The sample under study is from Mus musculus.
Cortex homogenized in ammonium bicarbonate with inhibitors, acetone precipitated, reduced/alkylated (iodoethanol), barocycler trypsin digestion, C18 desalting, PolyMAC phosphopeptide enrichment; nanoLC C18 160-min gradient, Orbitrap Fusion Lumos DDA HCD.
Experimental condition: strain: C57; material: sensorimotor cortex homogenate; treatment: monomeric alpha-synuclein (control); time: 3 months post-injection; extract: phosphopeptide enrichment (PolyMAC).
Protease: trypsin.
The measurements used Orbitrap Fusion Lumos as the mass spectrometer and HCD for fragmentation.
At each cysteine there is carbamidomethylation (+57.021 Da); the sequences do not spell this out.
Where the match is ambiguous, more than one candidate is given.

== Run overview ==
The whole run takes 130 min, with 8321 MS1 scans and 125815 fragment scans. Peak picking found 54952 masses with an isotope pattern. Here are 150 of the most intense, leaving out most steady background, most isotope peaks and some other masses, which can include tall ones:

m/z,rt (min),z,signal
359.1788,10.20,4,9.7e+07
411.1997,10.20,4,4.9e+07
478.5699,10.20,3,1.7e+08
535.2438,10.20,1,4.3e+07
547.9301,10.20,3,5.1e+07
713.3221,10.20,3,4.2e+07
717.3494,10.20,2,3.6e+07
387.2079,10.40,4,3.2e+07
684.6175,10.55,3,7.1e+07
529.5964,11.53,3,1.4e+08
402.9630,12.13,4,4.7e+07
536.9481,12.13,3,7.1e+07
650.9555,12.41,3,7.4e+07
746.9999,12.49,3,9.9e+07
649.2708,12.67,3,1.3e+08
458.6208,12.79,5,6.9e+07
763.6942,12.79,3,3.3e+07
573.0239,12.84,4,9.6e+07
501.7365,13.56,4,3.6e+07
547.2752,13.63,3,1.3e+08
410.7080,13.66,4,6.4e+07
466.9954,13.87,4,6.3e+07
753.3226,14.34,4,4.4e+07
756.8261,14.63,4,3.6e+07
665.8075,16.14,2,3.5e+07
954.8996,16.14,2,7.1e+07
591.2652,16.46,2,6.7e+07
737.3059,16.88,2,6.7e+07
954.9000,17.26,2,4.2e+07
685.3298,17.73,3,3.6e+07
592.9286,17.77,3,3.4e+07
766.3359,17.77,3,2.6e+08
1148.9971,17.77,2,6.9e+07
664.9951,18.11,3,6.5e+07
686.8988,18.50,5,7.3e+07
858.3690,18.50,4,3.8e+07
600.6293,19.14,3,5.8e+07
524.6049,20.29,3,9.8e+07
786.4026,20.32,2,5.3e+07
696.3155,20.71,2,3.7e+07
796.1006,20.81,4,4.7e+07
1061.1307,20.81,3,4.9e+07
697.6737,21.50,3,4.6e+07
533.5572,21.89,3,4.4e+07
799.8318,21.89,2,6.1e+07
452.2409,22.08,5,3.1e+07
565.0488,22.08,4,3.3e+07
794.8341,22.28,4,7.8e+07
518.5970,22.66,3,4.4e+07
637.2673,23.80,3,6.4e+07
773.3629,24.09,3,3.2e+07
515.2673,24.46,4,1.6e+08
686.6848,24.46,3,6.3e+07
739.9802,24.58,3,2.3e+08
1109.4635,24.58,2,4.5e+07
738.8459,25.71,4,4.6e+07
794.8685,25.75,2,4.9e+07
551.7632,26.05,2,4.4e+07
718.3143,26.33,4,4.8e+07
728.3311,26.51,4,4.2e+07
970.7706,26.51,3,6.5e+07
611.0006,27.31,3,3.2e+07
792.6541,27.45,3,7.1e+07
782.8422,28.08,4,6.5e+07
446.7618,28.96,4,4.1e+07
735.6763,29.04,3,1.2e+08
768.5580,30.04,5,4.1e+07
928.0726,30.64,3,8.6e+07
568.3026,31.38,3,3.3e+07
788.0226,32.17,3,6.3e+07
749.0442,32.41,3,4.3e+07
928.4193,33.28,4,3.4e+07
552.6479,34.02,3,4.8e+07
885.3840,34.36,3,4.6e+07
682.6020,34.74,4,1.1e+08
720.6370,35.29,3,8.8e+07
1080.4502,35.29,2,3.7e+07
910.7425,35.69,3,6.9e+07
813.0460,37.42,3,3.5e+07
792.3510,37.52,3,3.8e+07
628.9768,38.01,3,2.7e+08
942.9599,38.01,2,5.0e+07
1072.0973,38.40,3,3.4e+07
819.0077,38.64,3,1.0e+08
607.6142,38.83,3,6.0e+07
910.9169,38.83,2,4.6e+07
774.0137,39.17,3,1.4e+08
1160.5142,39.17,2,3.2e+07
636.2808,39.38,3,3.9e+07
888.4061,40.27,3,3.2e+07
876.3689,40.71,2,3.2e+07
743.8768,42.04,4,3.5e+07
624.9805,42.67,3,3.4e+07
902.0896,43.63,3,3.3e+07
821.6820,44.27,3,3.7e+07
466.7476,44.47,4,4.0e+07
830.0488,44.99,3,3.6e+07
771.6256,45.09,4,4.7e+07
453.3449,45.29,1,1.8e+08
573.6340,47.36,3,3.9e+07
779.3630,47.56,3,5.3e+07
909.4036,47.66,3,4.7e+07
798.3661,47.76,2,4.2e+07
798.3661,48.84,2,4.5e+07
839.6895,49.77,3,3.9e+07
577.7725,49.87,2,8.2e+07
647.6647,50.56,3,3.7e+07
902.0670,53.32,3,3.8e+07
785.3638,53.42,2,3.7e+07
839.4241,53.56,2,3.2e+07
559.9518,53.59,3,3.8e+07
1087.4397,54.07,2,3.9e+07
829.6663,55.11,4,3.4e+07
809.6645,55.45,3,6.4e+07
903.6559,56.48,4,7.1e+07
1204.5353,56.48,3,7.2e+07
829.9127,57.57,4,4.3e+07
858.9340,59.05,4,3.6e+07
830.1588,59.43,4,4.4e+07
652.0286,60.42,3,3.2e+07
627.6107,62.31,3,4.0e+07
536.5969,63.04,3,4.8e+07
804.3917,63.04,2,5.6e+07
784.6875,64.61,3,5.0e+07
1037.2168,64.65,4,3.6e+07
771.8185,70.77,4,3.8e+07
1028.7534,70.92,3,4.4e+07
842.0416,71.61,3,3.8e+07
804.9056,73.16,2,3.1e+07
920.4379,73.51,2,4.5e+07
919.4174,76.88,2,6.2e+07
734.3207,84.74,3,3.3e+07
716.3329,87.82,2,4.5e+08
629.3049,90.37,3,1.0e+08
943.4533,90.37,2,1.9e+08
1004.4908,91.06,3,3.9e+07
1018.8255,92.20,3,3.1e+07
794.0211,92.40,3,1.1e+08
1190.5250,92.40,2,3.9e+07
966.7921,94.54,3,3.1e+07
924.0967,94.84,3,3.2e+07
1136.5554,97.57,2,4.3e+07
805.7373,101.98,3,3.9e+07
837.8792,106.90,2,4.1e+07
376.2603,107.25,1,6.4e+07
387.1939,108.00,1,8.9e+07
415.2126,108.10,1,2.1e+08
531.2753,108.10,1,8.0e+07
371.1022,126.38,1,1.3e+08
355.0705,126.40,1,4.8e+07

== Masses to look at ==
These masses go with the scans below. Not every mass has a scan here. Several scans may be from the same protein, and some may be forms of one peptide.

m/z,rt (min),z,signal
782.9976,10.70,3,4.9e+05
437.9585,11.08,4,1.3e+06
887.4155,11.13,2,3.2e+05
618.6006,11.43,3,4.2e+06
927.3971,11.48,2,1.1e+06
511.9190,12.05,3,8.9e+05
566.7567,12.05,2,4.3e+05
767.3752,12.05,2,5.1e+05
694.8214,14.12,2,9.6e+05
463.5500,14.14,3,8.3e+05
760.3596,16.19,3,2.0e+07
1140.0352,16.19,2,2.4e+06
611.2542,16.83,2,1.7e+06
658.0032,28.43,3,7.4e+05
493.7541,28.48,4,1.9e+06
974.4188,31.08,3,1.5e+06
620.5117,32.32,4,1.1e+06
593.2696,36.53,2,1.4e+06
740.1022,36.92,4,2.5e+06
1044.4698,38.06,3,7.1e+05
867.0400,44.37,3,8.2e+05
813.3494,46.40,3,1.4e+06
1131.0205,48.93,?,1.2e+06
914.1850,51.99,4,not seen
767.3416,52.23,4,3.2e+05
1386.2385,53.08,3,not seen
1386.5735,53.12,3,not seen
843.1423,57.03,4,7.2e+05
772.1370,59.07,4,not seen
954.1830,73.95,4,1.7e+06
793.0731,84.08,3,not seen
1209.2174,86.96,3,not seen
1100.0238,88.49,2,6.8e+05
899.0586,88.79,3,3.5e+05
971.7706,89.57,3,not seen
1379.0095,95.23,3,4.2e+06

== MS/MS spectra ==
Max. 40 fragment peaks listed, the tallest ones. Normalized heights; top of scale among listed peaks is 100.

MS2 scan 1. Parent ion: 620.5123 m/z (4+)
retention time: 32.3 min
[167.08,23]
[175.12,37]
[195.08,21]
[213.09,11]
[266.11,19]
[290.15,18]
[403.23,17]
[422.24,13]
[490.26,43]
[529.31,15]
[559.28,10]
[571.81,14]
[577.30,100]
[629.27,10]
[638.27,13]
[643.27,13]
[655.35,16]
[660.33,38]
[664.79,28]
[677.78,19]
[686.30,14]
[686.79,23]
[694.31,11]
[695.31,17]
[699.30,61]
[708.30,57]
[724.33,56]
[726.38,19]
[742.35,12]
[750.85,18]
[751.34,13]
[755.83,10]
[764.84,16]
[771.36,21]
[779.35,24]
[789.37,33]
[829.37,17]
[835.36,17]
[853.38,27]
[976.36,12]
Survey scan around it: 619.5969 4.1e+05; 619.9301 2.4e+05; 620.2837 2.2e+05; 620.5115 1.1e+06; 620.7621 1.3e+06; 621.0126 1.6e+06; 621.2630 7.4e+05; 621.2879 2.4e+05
Suggested sequence: AS[Phospho]PALGSGHHDGSGDSLEM[Oxidation]SSLDR (prob. 0.80)
Protein: Mitochondrial import receptor subunit TOM70 (Tomm70, Q9CZW5), if the peptide is right
Assignments: y1 at 175.12; y2 at 290.15; y3 at 403.23; y4 at 490.26; y5 at 577.30; y6 at 724.33; y7 at 853.38; y5-H2O at 559.28; y6-CH4SO at 660.33; y7-CH4SO at 789.37; y7-H2O at 835.36; b5-H3PO4 at 422.24; b15-H3PO4++ at 664.79; b16-H3PO4++ at 708.30; b17-H3PO4++ at 764.84; b18-H3PO4++ at 829.37

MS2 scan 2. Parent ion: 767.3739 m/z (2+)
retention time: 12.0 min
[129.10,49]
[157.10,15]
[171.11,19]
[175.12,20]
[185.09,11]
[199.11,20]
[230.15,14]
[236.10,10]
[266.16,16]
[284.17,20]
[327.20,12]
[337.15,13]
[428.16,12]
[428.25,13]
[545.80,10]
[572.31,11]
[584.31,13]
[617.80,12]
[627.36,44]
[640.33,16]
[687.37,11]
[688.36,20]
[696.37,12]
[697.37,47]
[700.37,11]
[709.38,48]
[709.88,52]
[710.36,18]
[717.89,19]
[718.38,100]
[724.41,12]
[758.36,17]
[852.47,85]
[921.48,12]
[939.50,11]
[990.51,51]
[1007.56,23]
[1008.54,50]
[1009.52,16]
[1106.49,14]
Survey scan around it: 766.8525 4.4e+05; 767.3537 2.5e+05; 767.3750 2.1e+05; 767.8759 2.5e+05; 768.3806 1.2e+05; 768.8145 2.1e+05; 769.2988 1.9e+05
Suggested sequence: TPTKS[Phospho]SPQPAAAAAR (prob. 0.50) / TPTKSS[Phospho]PQPAAAAAR (prob. 0.50)
The site of the modification is ambiguous.
Protein: RIKEN cDNA B630019K06 gene (B630019K06Rik, Q7TNS5)
Assignments, taking the likeliest candidate: y1 at 175.12; y7 at 627.36; y9 at 852.47; y10 at 939.50; y11 at 1106.49; y12++ at 617.80; b2 at 199.11; b4 at 428.25; y10-H2O at 921.48; b6-H3PO4 at 584.31; a2 at 171.11; p-H3PO4++ at 718.38; p-H2O++ at 758.36; int. SP-CO at 157.10; int. SP at 185.09; int. TK at 230.15; int. PTK at 327.20

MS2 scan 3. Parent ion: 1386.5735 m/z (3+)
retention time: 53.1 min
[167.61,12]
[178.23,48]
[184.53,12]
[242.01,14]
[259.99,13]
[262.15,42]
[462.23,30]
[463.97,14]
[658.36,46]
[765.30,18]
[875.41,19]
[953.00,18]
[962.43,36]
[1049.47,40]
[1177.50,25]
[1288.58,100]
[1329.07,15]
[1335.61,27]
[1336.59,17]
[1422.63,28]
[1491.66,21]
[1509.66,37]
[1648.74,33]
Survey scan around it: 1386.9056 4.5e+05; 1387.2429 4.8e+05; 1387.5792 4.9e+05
Suggested sequence: TSSSSEWPSEPSKGNSLDS[Phospho]DECSLSSGTQSSGCPVAESR as its M+1 isotope (prob. 0.25) / TSSSSEWPS[Phospho]EPSKGNSLDSDECSLSSGTQSSGCPVAESR as its M+1 isotope (prob. 0.15) / TSSSSEWPSEPSKGNS[Phospho]LDSDECSLSSGTQSSGCPVAESR as its M+1 isotope (prob. 0.15) / TSSSSEWPSEPS[Phospho]KGNSLDSDECSLSSGTQSSGCPVAESR as its M+1 isotope (prob. 0.15)
The site of the modification is ambiguous.
Protein: Rho guanine nucleotide exchange factor TIAM2 (Tiam2, Q6ZPF3), if the peptide is right
Assignments, taking the likeliest candidate: y2 at 262.15; y4 at 462.23; y6 at 658.36; y8 at 875.41; y9 at 962.43; y10 at 1049.47; y11 at 1177.50; y13 at 1335.61; y14 at 1422.63; y15 at 1509.66; b7 at 765.30; b16 at 1648.74; y15-H2O at 1491.66

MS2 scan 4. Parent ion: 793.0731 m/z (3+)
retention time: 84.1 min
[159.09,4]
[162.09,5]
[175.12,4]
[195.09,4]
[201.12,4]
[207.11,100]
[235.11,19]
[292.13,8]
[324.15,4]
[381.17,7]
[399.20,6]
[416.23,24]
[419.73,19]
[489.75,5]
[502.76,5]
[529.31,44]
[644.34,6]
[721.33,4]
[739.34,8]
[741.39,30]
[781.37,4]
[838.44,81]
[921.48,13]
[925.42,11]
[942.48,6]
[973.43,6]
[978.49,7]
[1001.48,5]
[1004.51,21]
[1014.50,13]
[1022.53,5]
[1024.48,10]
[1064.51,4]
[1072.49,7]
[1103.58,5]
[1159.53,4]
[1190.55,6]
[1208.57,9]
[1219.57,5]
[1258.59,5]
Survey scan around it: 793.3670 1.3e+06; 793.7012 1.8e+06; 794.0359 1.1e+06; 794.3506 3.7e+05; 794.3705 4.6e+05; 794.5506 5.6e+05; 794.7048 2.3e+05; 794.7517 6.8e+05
Suggested sequence: [Gln->pyro-Glu]-QSLLWGEPARPPSHPPDSPLGR (prob. 0.25) / [Gln->pyro-Glu]-QSLLWGEPARPPSPHPDSPLGR (prob. 0.25) / VPYPGMVNREVLDQVERGYR (prob. 0.10)
Assignments, taking the likeliest candidate: y1 at 175.12; y5 at 529.31; y6 at 644.34; y7 at 741.39; y8 at 838.44; y8++ at 419.73; W immonium at 159.09

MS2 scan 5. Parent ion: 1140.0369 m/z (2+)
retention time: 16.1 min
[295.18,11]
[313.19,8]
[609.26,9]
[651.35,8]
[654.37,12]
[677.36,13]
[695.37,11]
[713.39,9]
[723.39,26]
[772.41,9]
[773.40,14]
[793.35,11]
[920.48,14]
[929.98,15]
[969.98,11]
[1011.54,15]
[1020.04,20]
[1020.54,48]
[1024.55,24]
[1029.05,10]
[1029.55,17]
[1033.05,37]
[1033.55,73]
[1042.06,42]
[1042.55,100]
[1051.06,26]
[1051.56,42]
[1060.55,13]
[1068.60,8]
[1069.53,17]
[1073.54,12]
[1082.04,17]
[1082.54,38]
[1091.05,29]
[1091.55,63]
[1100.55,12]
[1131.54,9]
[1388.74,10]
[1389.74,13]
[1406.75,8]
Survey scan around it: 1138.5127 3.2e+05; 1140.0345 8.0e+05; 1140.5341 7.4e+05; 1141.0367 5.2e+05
Suggested sequence: AQGQIRSPTKTHT[Phospho]PSPTS[Phospho]PK (prob. 0.25) / AQGQIRS[Phospho]PTKTHTPSPTS[Phospho]PK (prob. 0.15) / AQGQIRSPTKTHT[Phospho]PSPT[Phospho]SPK (prob. 0.05)
The site of the modification is ambiguous.
Protein: Adenylyl cyclase-associated protein 2 (Cap2, Q9CYT6), if the peptide is right
Assignments, taking the likeliest candidate: y5 at 609.26; y7 at 793.35; b6 at 654.37; y3-H3PO4 at 313.19; y7-H3PO4 at 695.37; b7-H2O at 723.39; b13-H3PO4 at 1388.74; p-H3PO4++ at 1091.05; p-NH3++ at 1131.54; p-H3PO4++ 13C at 1091.55; b13-H3PO4 13C at 1389.74

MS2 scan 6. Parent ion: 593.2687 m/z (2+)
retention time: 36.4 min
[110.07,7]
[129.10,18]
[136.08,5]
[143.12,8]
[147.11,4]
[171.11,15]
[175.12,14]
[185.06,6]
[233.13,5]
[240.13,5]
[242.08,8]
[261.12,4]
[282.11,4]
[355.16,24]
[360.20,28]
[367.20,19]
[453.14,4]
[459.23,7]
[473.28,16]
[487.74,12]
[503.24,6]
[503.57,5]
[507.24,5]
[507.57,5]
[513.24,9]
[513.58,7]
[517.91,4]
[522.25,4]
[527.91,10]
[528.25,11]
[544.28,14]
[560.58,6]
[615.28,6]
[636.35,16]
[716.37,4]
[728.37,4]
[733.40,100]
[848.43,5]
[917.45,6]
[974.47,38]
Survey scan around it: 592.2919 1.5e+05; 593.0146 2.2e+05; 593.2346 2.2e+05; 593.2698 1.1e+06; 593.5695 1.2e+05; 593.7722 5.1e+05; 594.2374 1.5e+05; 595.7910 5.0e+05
Suggested sequence: IGS[Phospho]DPYLGQR (prob. 0.99)
Protein: Voltage-dependent N-type calcium channel subunit alpha-1B (Cacna1b, O55017)
Assignments: y1 at 175.12; y3 at 360.20; y4 at 473.28; y5 at 636.35; y6 at 733.40; y6++ at 367.20; y7 at 848.43; b2 at 171.11; b4 at 453.14; y6-NH3 at 716.37; y8-H3PO4 at 917.45; y8-H3PO4++ at 459.23; y9-H3PO4 at 974.47; y9-H3PO4++ at 487.74; b3-H3PO4 at 240.13; b4-H3PO4 at 355.16; b6-H3PO4 at 615.28; b7-H3PO4 at 728.37; a2 at 143.12; p-H3PO4++ at 544.28; int. PY-CO at 233.13; int. PY at 261.12; Y immonium at 136.08

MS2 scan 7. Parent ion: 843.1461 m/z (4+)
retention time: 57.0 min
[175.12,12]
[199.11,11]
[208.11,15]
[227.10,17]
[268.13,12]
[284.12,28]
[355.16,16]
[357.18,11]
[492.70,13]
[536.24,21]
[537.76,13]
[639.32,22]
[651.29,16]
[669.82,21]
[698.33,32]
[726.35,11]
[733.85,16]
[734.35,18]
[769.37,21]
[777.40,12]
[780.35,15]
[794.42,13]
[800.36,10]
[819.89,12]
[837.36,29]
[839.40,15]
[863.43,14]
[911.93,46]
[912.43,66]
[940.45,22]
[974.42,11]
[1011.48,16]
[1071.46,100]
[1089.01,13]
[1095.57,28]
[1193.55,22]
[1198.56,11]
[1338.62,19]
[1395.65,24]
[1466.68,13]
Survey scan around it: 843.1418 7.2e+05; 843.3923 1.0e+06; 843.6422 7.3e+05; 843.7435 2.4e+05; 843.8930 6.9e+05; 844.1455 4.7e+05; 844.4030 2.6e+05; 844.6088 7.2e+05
Suggested sequence: SLEKGPS[Phospho]LSVDPEGAPSTAAGPGLPHGEGSTACR (prob. 0.35) / SLEKGPSLS[Phospho]VDPEGAPSTAAGPGLPHGEGSTACR (prob. 0.30) / S[Phospho]LEKGPSLSVDPEGAPSTAAGPGLPHGEGSTACR (prob. 0.25)
The site of the modification is ambiguous.
Protein: Voltage-dependent N-type calcium channel subunit alpha-1B (Cacna1b, O55017)
Assignments, taking the likeliest candidate: y1 at 175.12; y6 at 651.29; y8 at 837.36; y9 at 974.42; y10 at 1071.46; y10++ at 536.24; y13 at 1338.62; y13++ at 669.82; y14 at 1395.65; y14++ at 698.33; y15 at 1466.68; y15++ at 733.85; y16++ at 769.37; y17++ at 819.89; y19++ at 911.93; y23++ at 1089.01; y23+++ at 726.35; b11 at 1193.55; b11-H3PO4 at 1095.57; int. PE-CO at 199.11; int. PE at 227.10; int. PEG at 284.12; int. PEGA at 355.16; int. APST at 357.18; y15++ 13C at 734.35; y19++ 13C at 912.43

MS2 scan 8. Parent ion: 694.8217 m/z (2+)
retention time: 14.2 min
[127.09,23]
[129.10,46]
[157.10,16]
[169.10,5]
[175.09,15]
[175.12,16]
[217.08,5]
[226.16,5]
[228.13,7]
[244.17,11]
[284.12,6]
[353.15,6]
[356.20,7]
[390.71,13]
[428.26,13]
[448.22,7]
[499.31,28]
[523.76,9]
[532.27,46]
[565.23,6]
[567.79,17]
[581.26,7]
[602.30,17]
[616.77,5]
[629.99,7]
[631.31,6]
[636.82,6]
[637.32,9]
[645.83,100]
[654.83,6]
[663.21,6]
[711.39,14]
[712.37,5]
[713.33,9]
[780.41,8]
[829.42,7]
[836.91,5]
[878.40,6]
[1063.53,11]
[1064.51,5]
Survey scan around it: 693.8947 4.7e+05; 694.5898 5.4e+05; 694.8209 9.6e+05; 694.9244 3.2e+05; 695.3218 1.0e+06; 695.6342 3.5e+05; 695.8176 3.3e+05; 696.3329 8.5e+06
Suggested sequence: GVAPADS[Phospho]PDAPRR (prob. 0.99)
Protein: Ankyrin repeat and IBR domain-containing protein 1 (Ankib1, Q6ZPS6)
Assignments: y1 at 175.12; y4 at 499.31; y6 at 711.39; y6++ at 356.20; y7 at 878.40; y10++ at 581.26; y11++ at 616.77; b2 at 157.10; b3 at 228.13; y7-H3PO4 at 780.41; y7-H3PO4++ at 390.71; y8-H3PO4++ at 448.22; y10-H3PO4 at 1063.53; y10-H3PO4++ at 532.27; y11-H3PO4++ at 567.79; a2 at 129.10; p-H3PO4++ at 645.83; int. AP at 169.10; int. PAD at 284.12; int. PADS[Phospho]PD at 663.21

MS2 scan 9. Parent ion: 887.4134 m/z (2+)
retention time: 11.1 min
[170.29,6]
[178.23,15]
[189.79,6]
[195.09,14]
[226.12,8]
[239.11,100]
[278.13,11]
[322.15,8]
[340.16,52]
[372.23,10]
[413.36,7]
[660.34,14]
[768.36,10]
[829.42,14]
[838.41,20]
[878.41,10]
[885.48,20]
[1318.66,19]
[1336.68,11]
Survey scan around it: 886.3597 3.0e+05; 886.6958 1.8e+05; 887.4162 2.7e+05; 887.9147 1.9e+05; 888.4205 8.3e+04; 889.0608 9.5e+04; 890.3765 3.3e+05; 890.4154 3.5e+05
Suggested sequence: THTPSPTS[Phospho]PKSNSPQK (prob. 0.50) / THTPS[Phospho]PTSPKSNSPQK (prob. 0.30) / THTPSPT[Phospho]SPKSNSPQK (prob. 0.05)
The site of the modification is ambiguous.
Protein: Adenylyl cyclase-associated protein 2 (Cap2, Q9CYT6)
Assignments, taking the likeliest candidate: y3 at 372.23; y6 at 660.34; y8 at 885.48; y14++ at 768.36; b2 at 239.11; b3 at 340.16; y13-H3PO4 at 1336.68; b3-H2O at 322.15; p-H3PO4++ at 838.41; p-H2O++ at 878.41; int. PQ at 226.12

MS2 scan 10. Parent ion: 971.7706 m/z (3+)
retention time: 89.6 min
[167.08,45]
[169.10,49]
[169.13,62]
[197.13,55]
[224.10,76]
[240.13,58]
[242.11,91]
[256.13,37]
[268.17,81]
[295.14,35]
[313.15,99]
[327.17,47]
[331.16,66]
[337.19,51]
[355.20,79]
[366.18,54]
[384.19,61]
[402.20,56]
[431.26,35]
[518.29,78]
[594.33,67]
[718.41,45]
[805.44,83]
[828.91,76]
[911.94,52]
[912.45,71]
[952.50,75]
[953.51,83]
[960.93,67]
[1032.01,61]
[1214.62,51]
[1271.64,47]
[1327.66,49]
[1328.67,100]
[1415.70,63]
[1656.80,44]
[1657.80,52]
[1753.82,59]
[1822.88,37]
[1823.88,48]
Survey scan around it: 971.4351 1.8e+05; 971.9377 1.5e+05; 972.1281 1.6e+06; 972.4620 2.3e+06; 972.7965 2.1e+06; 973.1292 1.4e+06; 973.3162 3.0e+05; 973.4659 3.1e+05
Suggested sequence: not identified

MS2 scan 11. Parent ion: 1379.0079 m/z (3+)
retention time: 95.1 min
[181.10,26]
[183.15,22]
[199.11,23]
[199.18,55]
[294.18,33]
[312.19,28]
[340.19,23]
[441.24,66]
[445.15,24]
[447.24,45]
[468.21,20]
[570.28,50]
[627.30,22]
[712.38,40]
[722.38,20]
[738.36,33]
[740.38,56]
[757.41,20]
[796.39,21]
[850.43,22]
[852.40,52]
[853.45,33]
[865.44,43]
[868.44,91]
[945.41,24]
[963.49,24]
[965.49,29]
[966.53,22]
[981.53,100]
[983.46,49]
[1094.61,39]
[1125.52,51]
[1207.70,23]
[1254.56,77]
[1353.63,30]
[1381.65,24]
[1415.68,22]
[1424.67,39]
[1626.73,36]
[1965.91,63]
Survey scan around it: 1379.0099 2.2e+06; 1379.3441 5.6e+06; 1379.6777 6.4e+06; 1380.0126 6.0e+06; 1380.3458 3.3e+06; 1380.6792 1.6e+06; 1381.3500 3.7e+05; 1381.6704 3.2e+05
Suggested sequence: IIPTLEEGLQLPS[Phospho]PTATSQLPLESDAVECLNYQHYK (prob. 0.65) / IIPTLEEGLQLPSPTATS[Phospho]QLPLESDAVECLNYQHYK (prob. 0.10) / IIPTLEEGLQLPSPT[Phospho]ATSQLPLESDAVECLNYQHYK (prob. 0.05) / IIPTLEEGLQLPSPTAT[Phospho]SQLPLESDAVECLNYQHYK (prob. 0.05)
The site of the modification is ambiguous.
Protein: Heterogeneous nuclear ribonucleoprotein K (Hnrnpk, P61979)
Assignments, taking the likeliest candidate: y3 at 447.24; y5 at 738.36; y6 at 852.40; y7 at 965.49; y8 at 1125.52; y9 at 1254.56; y10 at 1353.63; y11 at 1424.67; y13 at 1626.73; y16 at 1965.91; y16++ at 983.46; b10 at 1094.61; b11 at 1207.70; y25-H3PO4++ at 1415.68; a2 at 199.18; int. PT-H2O at 181.10; int. PT at 199.11; int. IPT-H2O at 294.18; int. IPT at 312.19; int. PLE at 340.19; int. PTLE at 441.24; int. PTLEE at 570.28; int. PTLEEG at 627.30

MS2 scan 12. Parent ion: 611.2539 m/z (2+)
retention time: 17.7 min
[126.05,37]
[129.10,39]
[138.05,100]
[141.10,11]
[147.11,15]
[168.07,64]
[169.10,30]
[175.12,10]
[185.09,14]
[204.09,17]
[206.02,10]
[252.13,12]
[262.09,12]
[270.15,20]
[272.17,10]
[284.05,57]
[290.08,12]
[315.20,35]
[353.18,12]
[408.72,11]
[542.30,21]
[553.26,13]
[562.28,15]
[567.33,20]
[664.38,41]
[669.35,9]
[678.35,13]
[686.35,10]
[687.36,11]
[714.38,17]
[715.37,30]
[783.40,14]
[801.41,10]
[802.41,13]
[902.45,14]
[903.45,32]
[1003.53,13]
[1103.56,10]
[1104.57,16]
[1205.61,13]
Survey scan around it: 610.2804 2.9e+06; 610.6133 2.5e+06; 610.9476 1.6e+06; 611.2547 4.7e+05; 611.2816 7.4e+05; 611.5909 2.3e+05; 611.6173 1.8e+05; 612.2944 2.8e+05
Suggested sequence: CETS[Phospho]PPPTPR (prob. 0.70) / CET[Phospho]SPPPTPR (prob. 0.15)
The site of the modification is ambiguous.
Protein: Liprin-alpha-2 (Ppfia2, Q8BSS9)
Assignments, taking the likeliest candidate: y1 at 175.12; y2 at 272.17; y5 at 567.33; y6 at 664.38; b2 at 290.08; a2 at 262.09

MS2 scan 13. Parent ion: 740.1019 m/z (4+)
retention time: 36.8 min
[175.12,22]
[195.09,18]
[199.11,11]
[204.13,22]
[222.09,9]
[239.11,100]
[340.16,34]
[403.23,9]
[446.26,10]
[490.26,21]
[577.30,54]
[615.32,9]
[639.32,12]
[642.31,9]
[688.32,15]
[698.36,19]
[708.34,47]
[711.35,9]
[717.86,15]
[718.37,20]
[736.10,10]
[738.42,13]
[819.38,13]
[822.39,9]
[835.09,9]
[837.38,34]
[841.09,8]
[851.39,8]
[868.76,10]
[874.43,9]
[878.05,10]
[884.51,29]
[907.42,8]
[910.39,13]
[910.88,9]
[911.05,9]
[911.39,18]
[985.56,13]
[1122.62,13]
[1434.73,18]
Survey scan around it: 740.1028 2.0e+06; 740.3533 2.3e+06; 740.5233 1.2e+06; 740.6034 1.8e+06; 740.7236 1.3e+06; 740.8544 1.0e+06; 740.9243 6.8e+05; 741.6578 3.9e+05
Suggested sequence: THTPS[Phospho]PTSPKSNS[Phospho]PQKHTPVLELEGK (prob. 0.25) / THTPSPTS[Phospho]PKSNS[Phospho]PQKHTPVLELEGK (prob. 0.20) / THTPS[Phospho]PTS[Phospho]PKSNSPQKHTPVLELEGK (prob. 0.20) / THTPS[Phospho]PTSPKS[Phospho]NSPQKHTPVLELEGK (prob. 0.05)
The site of the modification is ambiguous.
Protein: Adenylyl cyclase-associated protein 2 (Cap2, Q9CYT6), if the peptide is right
Assignments, taking the likeliest candidate: y2 at 204.13; y4 at 446.26; y8 at 884.51; y9 at 985.56; y10 at 1122.62; y13++ at 738.42; b2 at 239.11; b3 at 340.16

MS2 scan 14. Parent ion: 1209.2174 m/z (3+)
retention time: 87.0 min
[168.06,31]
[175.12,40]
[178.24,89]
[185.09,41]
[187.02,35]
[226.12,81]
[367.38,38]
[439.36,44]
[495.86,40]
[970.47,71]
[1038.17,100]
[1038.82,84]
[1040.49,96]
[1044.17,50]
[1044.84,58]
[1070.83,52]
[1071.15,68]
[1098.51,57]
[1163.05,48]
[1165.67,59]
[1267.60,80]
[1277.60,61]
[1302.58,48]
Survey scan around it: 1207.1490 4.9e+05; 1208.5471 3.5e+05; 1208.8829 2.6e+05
Suggested sequence: unknown

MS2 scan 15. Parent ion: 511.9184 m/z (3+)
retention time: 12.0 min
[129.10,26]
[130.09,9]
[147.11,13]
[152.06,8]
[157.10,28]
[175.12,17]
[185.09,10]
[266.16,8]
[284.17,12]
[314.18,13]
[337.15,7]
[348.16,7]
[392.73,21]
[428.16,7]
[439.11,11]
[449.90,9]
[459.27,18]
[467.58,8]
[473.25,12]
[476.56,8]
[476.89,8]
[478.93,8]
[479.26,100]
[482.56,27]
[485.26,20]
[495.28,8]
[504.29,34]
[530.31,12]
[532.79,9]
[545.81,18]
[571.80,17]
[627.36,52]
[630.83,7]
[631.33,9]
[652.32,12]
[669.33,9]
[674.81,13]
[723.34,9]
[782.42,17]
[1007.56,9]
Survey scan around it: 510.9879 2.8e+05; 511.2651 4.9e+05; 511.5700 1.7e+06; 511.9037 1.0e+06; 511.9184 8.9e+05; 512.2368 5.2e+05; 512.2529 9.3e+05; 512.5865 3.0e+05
Suggested sequence: TPTKSS[Phospho]PQPAAAAAR (prob. 0.55) / T[Phospho]PTKSSPQPAAAAAR (prob. 0.20) / TPTKS[Phospho]SPQPAAAAAR (prob. 0.10)
The site of the modification is ambiguous.
Protein: RIKEN cDNA B630019K06 gene (B630019K06Rik, Q7TNS5)
Assignments, taking the likeliest candidate: y1 at 175.12; y5 at 459.27; y6 at 530.31; y7 at 627.36; y7++ at 314.18; b14-H3PO4++ at 631.33; p-H3PO4+++ at 479.26

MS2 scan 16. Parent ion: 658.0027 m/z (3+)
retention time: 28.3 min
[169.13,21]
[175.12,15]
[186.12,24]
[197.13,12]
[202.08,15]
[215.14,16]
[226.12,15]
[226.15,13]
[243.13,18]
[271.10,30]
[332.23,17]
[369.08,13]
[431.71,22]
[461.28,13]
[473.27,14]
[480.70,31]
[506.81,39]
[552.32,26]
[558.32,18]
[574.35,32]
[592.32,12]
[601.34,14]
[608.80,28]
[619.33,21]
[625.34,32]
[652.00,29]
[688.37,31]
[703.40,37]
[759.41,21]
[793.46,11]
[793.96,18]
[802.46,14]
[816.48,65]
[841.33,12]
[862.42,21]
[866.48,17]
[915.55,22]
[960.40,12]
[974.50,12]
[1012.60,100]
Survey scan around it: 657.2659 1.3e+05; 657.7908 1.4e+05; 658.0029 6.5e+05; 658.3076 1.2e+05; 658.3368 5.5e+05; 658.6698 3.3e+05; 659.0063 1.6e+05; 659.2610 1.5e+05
Suggested sequence: SNS[Phospho]PQKHTPVLELEGKK (prob. 0.95)
Protein: Adenylyl cyclase-associated protein 2 (Cap2, Q9CYT6)
Assignments: y3 at 332.23; y4 at 461.28; y5 at 574.35; y6 at 703.40; y7 at 816.48; y8 at 915.55; y9 at 1012.60; y9++ at 506.81; y14++ at 802.46; b2 at 202.08; b3 at 369.08; b8 at 960.40; b8++ at 480.70; y14-H2O++ at 793.46; y14-NH3++ at 793.96; b3-H3PO4 at 271.10; b7-H2O at 841.33; b8-H3PO4 at 862.42; b8-H3PO4++ at 431.71; p-H3PO4+++ at 625.34; p-H2O+++ at 652.00; int. PV-CO at 169.13; int. GK at 186.12; int. PV at 197.13; int. LE-CO at 215.14; int. PQ at 226.12; int. LE at 243.13; int. PQKHT at 592.32

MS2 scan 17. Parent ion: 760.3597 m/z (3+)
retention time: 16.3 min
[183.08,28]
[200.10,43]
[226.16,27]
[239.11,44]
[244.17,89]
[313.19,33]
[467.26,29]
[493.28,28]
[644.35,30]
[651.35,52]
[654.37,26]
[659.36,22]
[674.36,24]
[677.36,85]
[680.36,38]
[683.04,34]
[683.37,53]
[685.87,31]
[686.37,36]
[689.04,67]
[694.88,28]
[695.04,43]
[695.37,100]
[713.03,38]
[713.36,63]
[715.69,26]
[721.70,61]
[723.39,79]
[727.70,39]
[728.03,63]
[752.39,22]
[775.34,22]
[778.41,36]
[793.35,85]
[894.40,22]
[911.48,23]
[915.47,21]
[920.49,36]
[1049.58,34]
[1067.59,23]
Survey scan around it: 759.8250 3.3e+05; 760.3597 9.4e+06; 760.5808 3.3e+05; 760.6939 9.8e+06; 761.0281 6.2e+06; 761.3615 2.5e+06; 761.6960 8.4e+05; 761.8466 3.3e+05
Suggested sequence: AQGQIRS[Phospho]PTKTHTPSPTS[Phospho]PK (prob. 0.75) / AQGQIRSPTKT[Phospho]HTPSPTS[Phospho]PK (prob. 0.10)
The site of the modification is ambiguous.
Protein: Adenylyl cyclase-associated protein 2 (Cap2, Q9CYT6)
Assignments, taking the likeliest candidate: y2 at 244.17; y7 at 793.35; y8 at 894.40; b2 at 200.10; b6 at 654.37; y2-H2O at 226.16; y3-H3PO4 at 313.19; y7-H3PO4 at 695.37; y7-H2O at 775.34; b2-NH3 at 183.08; b3-H2O at 239.11; b7-H3PO4 at 723.39; b10-H3PO4 at 1049.58; b12-H3PO4++ at 644.35; b13-H3PO4++ at 694.88; p-H3PO4+++ at 727.70; p-H3PO4+++ 13C at 728.03

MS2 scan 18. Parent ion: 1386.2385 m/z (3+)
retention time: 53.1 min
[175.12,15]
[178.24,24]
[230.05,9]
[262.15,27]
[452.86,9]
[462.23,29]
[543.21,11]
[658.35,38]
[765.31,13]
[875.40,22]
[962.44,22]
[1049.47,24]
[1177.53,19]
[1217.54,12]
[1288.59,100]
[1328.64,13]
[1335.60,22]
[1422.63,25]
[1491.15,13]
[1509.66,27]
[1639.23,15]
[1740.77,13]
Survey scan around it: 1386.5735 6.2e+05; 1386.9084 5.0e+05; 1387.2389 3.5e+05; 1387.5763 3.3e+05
Suggested sequence: TSSSSEWPSEPS[Phospho]KGNSLDSDECSLSSGTQSSGCPVAESR (prob. 0.25) / TSSSSEWPSEPSKGNS[Phospho]LDSDECSLSSGTQSSGCPVAESR (prob. 0.20) / TSSSSEWPSEPSKGNSLDS[Phospho]DECSLSSGTQSSGCPVAESR (prob. 0.20) / TSSSSEWPSEPSKGNSLDSDECS[Phospho]LSSGTQSSGCPVAESR (prob. 0.15)
The site of the modification is ambiguous.
Protein: Rho guanine nucleotide exchange factor TIAM2 (Tiam2, Q6ZPF3), if the peptide is right
Assignments, taking the likeliest candidate: y1 at 175.12; y2 at 262.15; y4 at 462.23; y6 at 658.35; y8 at 875.40; y9 at 962.44; y10 at 1049.47; y11 at 1177.53; y13 at 1335.60; y14 at 1422.63; y15 at 1509.66; b7 at 765.31; y29-H3PO4++ at 1491.15; y33-H3PO4++ at 1740.77

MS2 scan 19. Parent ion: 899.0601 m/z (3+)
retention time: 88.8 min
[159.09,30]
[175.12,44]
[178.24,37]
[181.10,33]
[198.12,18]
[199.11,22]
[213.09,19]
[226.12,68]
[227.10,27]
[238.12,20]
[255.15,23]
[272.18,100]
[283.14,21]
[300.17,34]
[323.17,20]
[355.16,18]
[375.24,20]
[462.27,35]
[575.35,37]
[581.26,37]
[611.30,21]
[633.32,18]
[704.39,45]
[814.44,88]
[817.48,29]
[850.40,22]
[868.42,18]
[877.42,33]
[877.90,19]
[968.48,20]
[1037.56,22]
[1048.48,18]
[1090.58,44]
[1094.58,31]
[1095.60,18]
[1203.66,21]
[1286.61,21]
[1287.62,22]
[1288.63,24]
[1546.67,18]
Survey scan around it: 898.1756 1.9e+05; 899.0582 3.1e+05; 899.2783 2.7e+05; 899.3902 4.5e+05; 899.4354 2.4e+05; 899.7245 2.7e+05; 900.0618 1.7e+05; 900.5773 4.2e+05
Suggested sequence: WILSSAAPQGSDSS[Phospho]DS[Phospho]ELELSTVR (prob. 0.15) / WILSSAAPQGSDS[Phospho]SDS[Phospho]ELELSTVR (prob. 0.15) / WILSS[Phospho]AAPQGSDSSDS[Phospho]ELELSTVR (prob. 0.10) / WILS[Phospho]SAAPQGSDSSDS[Phospho]ELELSTVR (prob. 0.10)
The site of the modification is ambiguous.
Protein: Calsenilin (Kcnip3, Q9QXT8), if the peptide is right
Assignments, taking the likeliest candidate: y1 at 175.12; y3 at 375.24; y4 at 462.27; y5 at 575.35; y6 at 704.39; y7 at 817.48; b2 at 300.17; a2 at 272.18; int. PQG at 283.14; W immonium at 159.09

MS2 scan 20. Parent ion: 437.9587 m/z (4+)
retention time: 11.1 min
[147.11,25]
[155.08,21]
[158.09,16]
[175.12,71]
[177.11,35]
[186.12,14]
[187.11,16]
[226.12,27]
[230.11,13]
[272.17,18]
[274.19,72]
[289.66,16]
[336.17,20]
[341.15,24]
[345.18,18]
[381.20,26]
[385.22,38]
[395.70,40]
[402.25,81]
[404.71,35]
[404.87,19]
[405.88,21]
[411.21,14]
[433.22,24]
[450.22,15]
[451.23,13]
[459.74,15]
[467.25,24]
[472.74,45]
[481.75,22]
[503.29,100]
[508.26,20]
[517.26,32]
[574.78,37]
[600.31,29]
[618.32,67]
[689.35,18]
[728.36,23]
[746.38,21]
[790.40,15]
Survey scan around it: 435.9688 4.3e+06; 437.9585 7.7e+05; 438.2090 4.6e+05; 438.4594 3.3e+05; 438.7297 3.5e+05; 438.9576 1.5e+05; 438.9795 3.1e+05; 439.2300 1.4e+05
Suggested sequence: RSHS[Phospho]KETPGADTQVR (prob. 0.70) / RSHSKET[Phospho]PGADTQVR (prob. 0.25) / RS[Phospho]HSKETPGADTQVR (prob. 0.05)
The site of the modification is ambiguous.
Protein: Voltage-dependent N-type calcium channel subunit alpha-1B (Cacna1b, O55017)
Assignments, taking the likeliest candidate: y1 at 175.12; y2 at 274.19; y3 at 402.25; y4 at 503.29; y5 at 618.32; y6 at 689.35; y6++ at 345.18; y7 at 746.38; y9++ at 472.74; b3 at 381.20; y1-NH3 at 158.09; y3-NH3 at 385.22; y5-H2O at 600.31; y6-H2O++ at 336.17; y7-H2O at 728.36; b4-H3PO4 at 450.22; b5-H3PO4++ at 289.66; b7-H3PO4++ at 404.71; b9-H3PO4++ at 481.75; b10-H3PO4++ at 517.26; b11-H3PO4++ at 574.78; int. PG at 155.08; int. PGA at 226.12; int. TQ at 230.11; int. PGAD at 341.15

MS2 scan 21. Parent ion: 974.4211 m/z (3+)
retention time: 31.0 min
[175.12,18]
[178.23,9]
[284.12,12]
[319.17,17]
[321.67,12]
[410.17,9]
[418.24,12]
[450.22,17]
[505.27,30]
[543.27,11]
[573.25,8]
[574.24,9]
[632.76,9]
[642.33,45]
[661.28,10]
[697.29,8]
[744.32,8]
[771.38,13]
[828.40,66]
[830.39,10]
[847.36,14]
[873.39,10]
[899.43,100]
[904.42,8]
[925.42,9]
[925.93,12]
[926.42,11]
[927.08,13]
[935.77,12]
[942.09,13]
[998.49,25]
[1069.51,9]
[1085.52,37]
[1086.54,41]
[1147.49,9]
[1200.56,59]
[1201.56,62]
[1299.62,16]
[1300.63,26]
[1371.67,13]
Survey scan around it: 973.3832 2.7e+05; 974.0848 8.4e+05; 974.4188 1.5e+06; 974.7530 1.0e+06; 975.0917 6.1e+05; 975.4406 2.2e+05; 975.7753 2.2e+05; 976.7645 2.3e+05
Suggested sequence: TS[Phospho]PADHGGSVGSESGGSAVDSVAGEHSVSGR as its M+1 isotope (prob. 0.45) / TSPADHGGS[Phospho]VGSESGGSAVDSVAGEHSVSGR as its M+1 isotope (prob. 0.10) / TSPADHGGSVGS[Phospho]ESGGSAVDSVAGEHSVSGR as its M+1 isotope (prob. 0.10) / TSPADHGGSVGSES[Phospho]GGSAVDSVAGEHSVSGR as its M+1 isotope (prob. 0.10)
The site of the modification is ambiguous.
Protein: E3 ubiquitin-protein ligase UBR4 (Ubr4, A2AN08), if the peptide is right
Assignments, taking the likeliest candidate: y1 at 175.12; y3 at 319.17; y4 at 418.24; y5 at 505.27; y6 at 642.33; y6++ at 321.67; y7 at 771.38; y8 at 828.40; y9 at 899.43; y9++ at 450.22; y10 at 998.49; y11 at 1085.52; y11++ at 543.27; y12 at 1200.56; y13 at 1299.62; int. PAD at 284.12; y11 13C at 1086.54; y12 13C at 1201.56; y13 13C at 1300.63

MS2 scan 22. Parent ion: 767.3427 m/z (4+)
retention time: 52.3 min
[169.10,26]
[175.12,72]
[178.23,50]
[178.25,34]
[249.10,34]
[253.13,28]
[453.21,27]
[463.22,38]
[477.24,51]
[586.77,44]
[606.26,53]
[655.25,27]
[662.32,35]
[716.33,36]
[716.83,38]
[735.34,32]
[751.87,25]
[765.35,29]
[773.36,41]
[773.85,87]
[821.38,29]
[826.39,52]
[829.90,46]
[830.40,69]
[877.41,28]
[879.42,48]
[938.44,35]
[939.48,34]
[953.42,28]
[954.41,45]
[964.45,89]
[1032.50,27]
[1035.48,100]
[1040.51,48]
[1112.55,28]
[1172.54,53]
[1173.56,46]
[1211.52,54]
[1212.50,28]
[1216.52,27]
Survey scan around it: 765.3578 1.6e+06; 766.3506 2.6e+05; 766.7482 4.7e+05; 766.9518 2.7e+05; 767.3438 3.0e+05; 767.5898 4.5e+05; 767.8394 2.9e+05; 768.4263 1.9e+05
Suggested sequence: VGGTNHGGGS[Phospho]FEEVLNSTAHASSQNASAGSR (prob. 0.60) / VGGT[Phospho]NHGGGSFEEVLNSTAHASSQNASAGSR (prob. 0.25)
The site of the modification is ambiguous.
Protein: Tpd52l1 protein (Tpd52l1, B2RUC1)
Assignments, taking the likeliest candidate: y1 at 175.12; y5 at 477.24; y7 at 662.32; y9 at 877.41; y10 at 964.45; y11 at 1035.48; y12 at 1172.54; y12++ at 586.77; y15++ at 716.33; y16++ at 773.36; y17++ at 829.90; y18++ at 879.42; b13++ at 655.25; y17-NH3++ at 821.38; b7-NH3 at 606.26; b11-H3PO4 at 953.42; b13-H3PO4 at 1211.52; y15++ 13C at 716.83; y17++ 13C at 830.40

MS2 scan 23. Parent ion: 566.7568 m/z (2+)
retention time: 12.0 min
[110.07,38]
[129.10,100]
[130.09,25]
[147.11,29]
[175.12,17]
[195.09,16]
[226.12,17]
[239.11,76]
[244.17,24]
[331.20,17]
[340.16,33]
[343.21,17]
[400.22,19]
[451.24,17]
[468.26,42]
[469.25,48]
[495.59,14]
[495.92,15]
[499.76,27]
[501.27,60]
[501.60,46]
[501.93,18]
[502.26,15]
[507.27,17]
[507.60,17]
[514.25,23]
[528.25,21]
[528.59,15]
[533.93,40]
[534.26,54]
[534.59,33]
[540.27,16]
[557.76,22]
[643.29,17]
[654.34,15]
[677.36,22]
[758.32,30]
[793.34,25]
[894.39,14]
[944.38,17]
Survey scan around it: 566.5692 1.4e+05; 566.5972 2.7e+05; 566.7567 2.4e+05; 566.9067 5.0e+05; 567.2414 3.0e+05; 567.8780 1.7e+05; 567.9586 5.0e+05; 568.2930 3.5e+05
Suggested sequence: THTPS[Phospho]PTSPK (prob. 0.85) / THTPSPT[Phospho]SPK (prob. 0.10)
The site of the modification is ambiguous.
Protein: Adenylyl cyclase-associated protein 2 (Cap2, Q9CYT6)
Assignments, taking the likeliest candidate: y1 at 147.11; y2 at 244.17; y3 at 331.20; y7 at 793.34; y8 at 894.39; b2 at 239.11; b3 at 340.16; y1-H2O at 129.10; y1-NH3 at 130.09; p-H2O++ at 557.76; H immonium at 110.07

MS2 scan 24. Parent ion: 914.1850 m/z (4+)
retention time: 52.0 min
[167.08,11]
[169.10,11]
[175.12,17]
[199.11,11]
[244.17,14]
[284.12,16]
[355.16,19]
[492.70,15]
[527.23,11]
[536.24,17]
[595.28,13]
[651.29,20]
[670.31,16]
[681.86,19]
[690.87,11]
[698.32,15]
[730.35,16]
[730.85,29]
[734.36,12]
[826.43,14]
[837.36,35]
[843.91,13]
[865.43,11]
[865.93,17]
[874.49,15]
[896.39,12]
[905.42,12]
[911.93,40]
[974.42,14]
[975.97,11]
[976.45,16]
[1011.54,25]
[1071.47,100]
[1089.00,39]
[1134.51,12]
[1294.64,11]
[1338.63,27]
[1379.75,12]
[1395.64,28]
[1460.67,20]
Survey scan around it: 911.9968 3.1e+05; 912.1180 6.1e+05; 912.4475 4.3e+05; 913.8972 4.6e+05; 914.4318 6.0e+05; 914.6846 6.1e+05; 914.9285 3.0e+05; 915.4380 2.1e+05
Suggested sequence: QRSLEKGPSLS[Phospho]VDPEGAPSTAAGPGLPHGEGSTACR (prob. 0.35) / QRSLEKGPS[Phospho]LSVDPEGAPSTAAGPGLPHGEGSTACR (prob. 0.30) / QRS[Phospho]LEKGPSLSVDPEGAPSTAAGPGLPHGEGSTACR (prob. 0.25)
The site of the modification is ambiguous.
Protein: Voltage-dependent N-type calcium channel subunit alpha-1B (Cacna1b, O55017)
Assignments, taking the likeliest candidate: y1 at 175.12; y6 at 651.29; y8 at 837.36; y9 at 974.42; y10 at 1071.47; y10++ at 536.24; y13 at 1338.63; y14 at 1395.64; y14++ at 698.32; y19++ at 911.93; y21++ at 975.97; y23++ at 1089.00; y10-H2O++ at 527.23; b13-H3PO4 at 1379.75; b13-NH3 at 1460.67; b13-H2O++ at 730.35; b13-NH3++ at 730.85; int. AP at 169.10; int. PEG at 284.12; int. PEGA at 355.16

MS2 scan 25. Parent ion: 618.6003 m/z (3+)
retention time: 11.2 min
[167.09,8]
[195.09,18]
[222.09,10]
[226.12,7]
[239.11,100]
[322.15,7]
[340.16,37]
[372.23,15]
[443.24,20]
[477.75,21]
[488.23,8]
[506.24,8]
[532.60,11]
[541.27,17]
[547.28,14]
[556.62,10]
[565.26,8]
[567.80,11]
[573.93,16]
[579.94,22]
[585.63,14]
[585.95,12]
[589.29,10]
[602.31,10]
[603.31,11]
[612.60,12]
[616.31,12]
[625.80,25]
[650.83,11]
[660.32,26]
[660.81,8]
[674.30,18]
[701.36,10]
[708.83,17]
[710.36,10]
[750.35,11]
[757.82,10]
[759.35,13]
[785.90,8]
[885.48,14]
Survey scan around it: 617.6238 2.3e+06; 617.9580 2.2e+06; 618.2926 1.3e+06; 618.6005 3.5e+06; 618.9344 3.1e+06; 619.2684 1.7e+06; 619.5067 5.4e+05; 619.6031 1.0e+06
Suggested sequence: THTPS[Phospho]PTS[Phospho]PKSNSPQK (prob. 0.90)
Protein: Adenylyl cyclase-associated protein 2 (Cap2, Q9CYT6)
Assignments: y3 at 372.23; y8 at 885.48; y8++ at 443.24; y11++ at 625.80; y13++ at 757.82; b2 at 239.11; b3 at 340.16; y9-H3PO4++ at 477.75; y13-H3PO4++ at 708.83; y14-H3PO4++ at 759.35; b3-H2O at 322.15; b5-H3PO4 at 506.24; p-H3PO4+++ at 585.95; p-H2O+++ at 612.60; int. PQ at 226.12

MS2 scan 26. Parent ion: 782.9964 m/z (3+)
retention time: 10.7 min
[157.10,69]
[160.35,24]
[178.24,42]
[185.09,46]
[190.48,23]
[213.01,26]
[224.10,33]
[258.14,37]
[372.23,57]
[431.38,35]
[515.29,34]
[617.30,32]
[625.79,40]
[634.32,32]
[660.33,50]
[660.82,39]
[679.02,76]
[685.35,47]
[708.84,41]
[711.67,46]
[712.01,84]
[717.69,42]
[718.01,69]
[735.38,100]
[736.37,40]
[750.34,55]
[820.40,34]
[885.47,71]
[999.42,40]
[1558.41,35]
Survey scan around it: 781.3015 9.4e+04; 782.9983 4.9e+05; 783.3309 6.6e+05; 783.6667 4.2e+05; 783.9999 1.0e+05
Suggested sequence: SPTKTHT[Phospho]PS[Phospho]PTS[Phospho]PKSNSPQK (prob. 0.25) / SPTKT[Phospho]HTPS[Phospho]PTS[Phospho]PKSNSPQK (prob. 0.25) / SPT[Phospho]KTHTPS[Phospho]PTS[Phospho]PKSNSPQK (prob. 0.20) / S[Phospho]PTKTHTPS[Phospho]PTS[Phospho]PKSNSPQK (prob. 0.10)
The site of the modification is ambiguous.
Protein: Adenylyl cyclase-associated protein 2 (Cap2, Q9CYT6), if the peptide is right
Assignments, taking the likeliest candidate: y3 at 372.23; y6 at 660.33; y8 at 885.47; y11++ at 625.79; b2 at 185.09; b5 at 515.29; b5++ at 258.14; y13-H3PO4++ at 708.84; b6-H2O at 634.32; b7-H3PO4 at 735.38; b9-H3PO4 at 999.42; a2 at 157.10; p-H3PO4+++ at 750.34

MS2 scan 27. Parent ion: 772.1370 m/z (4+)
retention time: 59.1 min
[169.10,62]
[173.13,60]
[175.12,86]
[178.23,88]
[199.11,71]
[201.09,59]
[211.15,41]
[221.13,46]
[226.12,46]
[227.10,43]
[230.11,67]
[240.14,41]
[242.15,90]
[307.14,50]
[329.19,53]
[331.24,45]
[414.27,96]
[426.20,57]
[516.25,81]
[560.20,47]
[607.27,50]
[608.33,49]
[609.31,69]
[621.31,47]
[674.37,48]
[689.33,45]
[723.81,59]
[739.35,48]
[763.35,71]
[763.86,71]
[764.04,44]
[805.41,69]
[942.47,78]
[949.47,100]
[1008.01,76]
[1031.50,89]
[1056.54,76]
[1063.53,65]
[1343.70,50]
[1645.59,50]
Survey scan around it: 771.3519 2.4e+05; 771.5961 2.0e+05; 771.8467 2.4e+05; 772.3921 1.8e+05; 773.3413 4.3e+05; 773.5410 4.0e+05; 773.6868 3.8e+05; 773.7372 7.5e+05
Suggested sequence: unassigned

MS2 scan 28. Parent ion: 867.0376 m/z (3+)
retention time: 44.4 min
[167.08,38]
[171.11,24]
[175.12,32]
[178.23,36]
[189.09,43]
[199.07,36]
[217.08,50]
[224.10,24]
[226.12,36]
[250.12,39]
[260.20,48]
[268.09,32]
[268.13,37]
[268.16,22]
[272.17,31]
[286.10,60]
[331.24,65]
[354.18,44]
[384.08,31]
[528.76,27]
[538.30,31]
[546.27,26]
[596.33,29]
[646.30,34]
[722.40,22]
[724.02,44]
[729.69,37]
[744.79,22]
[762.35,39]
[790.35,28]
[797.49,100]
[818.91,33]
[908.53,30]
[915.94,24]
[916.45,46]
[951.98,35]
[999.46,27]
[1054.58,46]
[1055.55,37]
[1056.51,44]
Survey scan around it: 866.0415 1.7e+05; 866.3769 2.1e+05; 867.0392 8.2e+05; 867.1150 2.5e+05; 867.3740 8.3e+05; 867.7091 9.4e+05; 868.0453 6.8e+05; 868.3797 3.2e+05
Suggested sequence: SES[Phospho]PTADS[Phospho]DASSLHEQPQQIAIK (prob. 0.25) / SES[Phospho]PTADSDASS[Phospho]LHEQPQQIAIK (prob. 0.20) / SES[Phospho]PTADSDAS[Phospho]SLHEQPQQIAIK (prob. 0.20) / SES[Phospho]PT[Phospho]ADSDASSLHEQPQQIAIK (prob. 0.10)
The site of the modification is ambiguous.
Protein: Microfibrillar-associated protein 3-like (Mfap3l, Q9D3X9), if the peptide is right
Assignments, taking the likeliest candidate: y2 at 260.20; y3 at 331.24; y7 at 797.49; y9 at 1054.58; y10++ at 596.33; b2 at 217.08; b3 at 384.08; y8-NH3 at 908.53; b2-H2O at 199.07; b3-H3PO4 at 286.10; a2 at 189.09; int. QPQ at 354.18; int. PQQIA at 538.30

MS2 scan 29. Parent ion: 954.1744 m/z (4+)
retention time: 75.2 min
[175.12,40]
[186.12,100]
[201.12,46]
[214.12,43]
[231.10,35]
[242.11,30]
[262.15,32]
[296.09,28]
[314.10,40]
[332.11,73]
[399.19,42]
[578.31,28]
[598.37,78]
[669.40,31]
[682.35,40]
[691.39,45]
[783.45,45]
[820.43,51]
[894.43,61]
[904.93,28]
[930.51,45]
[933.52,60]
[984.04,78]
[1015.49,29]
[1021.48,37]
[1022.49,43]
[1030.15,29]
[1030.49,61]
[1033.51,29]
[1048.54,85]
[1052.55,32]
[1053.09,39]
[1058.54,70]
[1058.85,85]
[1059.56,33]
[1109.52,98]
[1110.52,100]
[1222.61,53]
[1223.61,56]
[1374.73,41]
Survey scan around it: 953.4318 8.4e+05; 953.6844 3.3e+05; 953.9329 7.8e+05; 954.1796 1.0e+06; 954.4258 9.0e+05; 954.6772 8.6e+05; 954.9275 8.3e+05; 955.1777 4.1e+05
Suggested sequence: ESDILS[Phospho]DEDEDFHHPLKQGS[Phospho]PTKDIEIQFQR (prob. 0.85)
Protein: Rho guanine nucleotide exchange factor TIAM2 (Tiam2, Q6ZPF3)
Assignments: y1 at 175.12; y4 at 578.31; y5 at 691.39; y6 at 820.43; y7 at 933.52; y8 at 1048.54; y11 at 1374.73; y25+++ at 1030.49; b3 at 332.11; y17-H3PO4++ at 984.04; y18-H3PO4++ at 1052.55; b3-H2O at 314.10

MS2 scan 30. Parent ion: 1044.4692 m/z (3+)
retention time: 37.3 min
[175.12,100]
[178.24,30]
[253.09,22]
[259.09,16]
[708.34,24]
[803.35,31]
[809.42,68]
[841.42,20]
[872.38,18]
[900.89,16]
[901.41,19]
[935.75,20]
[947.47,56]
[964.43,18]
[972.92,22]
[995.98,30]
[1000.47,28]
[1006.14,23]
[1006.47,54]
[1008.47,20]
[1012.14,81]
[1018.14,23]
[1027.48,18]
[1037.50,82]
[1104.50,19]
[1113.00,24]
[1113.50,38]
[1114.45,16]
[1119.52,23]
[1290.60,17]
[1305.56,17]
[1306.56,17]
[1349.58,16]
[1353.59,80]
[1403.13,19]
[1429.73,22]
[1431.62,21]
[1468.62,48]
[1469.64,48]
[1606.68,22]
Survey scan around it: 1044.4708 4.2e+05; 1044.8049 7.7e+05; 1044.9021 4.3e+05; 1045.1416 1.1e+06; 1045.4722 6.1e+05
Suggested sequence: KTPEGRAS[Phospho]PALGSGHHDGSGDSLEMSSLDR (prob. 0.35) / KT[Phospho]PEGRASPALGSGHHDGSGDSLEMSSLDR (prob. 0.25)
The site of the modification is ambiguous.
Protein: Mitochondrial import receptor subunit TOM70 (Tomm70, Q9CZW5), if the peptide is right
Assignments, taking the likeliest candidate: y1 at 175.12; y6 at 708.34; y9 at 1037.50; y13 at 1353.59; y14 at 1468.62; y15++ at 803.35; y22++ at 1113.00; y22-NH3++ at 1104.50; b8-H3PO4 at 809.42; y22++ 13C at 1113.50

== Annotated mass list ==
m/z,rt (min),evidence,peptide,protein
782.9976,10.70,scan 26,SPTKTHT[Phospho]PS[Phospho]PTS[Phospho]PKSNSPQK (only a guess),"Cap2, if the peptide is right"
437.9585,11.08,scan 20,RSHS[Phospho]KETPGADTQVR (site uncertain),Cacna1b
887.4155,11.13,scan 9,THTPSPTS[Phospho]PKSNSPQK (site uncertain),Cap2
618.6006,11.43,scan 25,THTPS[Phospho]PTS[Phospho]PKSNSPQK,Cap2
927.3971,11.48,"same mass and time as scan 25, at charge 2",THTPS[Phospho]PTS[Phospho]PKSNSPQK,Cap2
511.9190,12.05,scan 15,TPTKSS[Phospho]PQPAAAAAR (site uncertain),RIKEN cDNA B630019K06 gene (Q7TNS5)
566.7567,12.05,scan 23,THTPS[Phospho]PTSPK (site uncertain),Cap2
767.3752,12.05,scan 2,TPTKS[Phospho]SPQPAAAAAR (site uncertain),RIKEN cDNA B630019K06 gene (Q7TNS5)
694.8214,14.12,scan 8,GVAPADS[Phospho]PDAPRR,Ankib1
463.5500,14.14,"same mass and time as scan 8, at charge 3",GVAPADS[Phospho]PDAPRR,Ankib1
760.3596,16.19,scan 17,AQGQIRS[Phospho]PTKTHTPSPTS[Phospho]PK (site uncertain),Cap2
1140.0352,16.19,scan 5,AQGQIRSPTKTHT[Phospho]PSPTS[Phospho]PK (only a guess),"Cap2, if the peptide is right"
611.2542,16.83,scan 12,CETS[Phospho]PPPTPR (site uncertain),Ppfia2
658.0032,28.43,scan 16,SNS[Phospho]PQKHTPVLELEGKK,Cap2
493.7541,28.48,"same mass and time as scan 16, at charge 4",SNS[Phospho]PQKHTPVLELEGKK,Cap2
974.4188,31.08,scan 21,TS[Phospho]PADHGGSVGSESGGSAVDSVAGEHSVSGR as its M+1 isotope (only a guess),"Ubr4, if the peptide is right"
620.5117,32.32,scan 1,AS[Phospho]PALGSGHHDGSGDSLEM[Oxidation]SSLDR (uncertain),"Tomm70, if the peptide is right"
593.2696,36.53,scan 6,IGS[Phospho]DPYLGQR,Cacna1b
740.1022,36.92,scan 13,THTPS[Phospho]PTSPKSNS[Phospho]PQKHTPVLELEGK (only a guess),"Cap2, if the peptide is right"
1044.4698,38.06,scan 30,KTPEGRAS[Phospho]PALGSGHHDGSGDSLEMSSLDR (only a guess),"Tomm70, if the peptide is right"
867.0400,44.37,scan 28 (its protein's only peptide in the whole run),SES[Phospho]PTADS[Phospho]DASSLHEQPQQIAIK (only a guess),"Mfap3l, if the peptide is right (rests on one peptide)"
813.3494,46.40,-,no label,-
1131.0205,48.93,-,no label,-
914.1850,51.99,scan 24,QRSLEKGPSLS[Phospho]VDPEGAPSTAAGPGLPHGEGSTACR (site uncertain),Cacna1b
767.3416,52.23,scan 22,VGGTNHGGGS[Phospho]FEEVLNSTAHASSQNASAGSR (site uncertain),Tpd52l1
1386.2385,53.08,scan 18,TSSSSEWPSEPS[Phospho]KGNSLDSDECSLSSGTQSSGCPVAESR (only a guess),"Tiam2, if the peptide is right"
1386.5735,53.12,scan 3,TSSSSEWPSEPSKGNSLDS[Phospho]DECSLSSGTQSSGCPVAESR as its M+1 isotope (only a guess),"Tiam2, if the peptide is right"
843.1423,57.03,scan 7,SLEKGPS[Phospho]LSVDPEGAPSTAAGPGLPHGEGSTACR (site uncertain),Cacna1b
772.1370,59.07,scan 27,no label,-
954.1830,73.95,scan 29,ESDILS[Phospho]DEDEDFHHPLKQGS[Phospho]PTKDIEIQFQR,Tiam2
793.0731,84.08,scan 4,[Gln->pyro-Glu]-QSLLWGEPARPPSHPPDSPLGR (only a guess),-
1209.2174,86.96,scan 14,no label,-
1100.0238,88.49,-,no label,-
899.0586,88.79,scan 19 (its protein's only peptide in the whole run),WILSSAAPQGSDSS[Phospho]DS[Phospho]ELELSTVR (only a guess),"Kcnip3, if the peptide is right (rests on one peptide)"
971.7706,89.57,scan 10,no label,-
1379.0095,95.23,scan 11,IIPTLEEGLQLPS[Phospho]PTATSQLPLESDAVECLNYQHYK (site uncertain),Hnrnpk

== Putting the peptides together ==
- Scans 6, 7, 20 and 24: 4 peptides of Voltage-dependent N-type calcium channel subunit alpha-1B (Cacna1b, O55017). These scans cover residues 889-903, 2054-2089 and 2242-2251 of its 2327 residues.
- Scans 9, 16, 17, 23 and 25: 4 peptides of Adenylyl cyclase-associated protein 2 (Cap2, Q9CYT6). These scans cover residues 294-330 of its 476 residues. Scans 5, 13 and 26 may belong here too.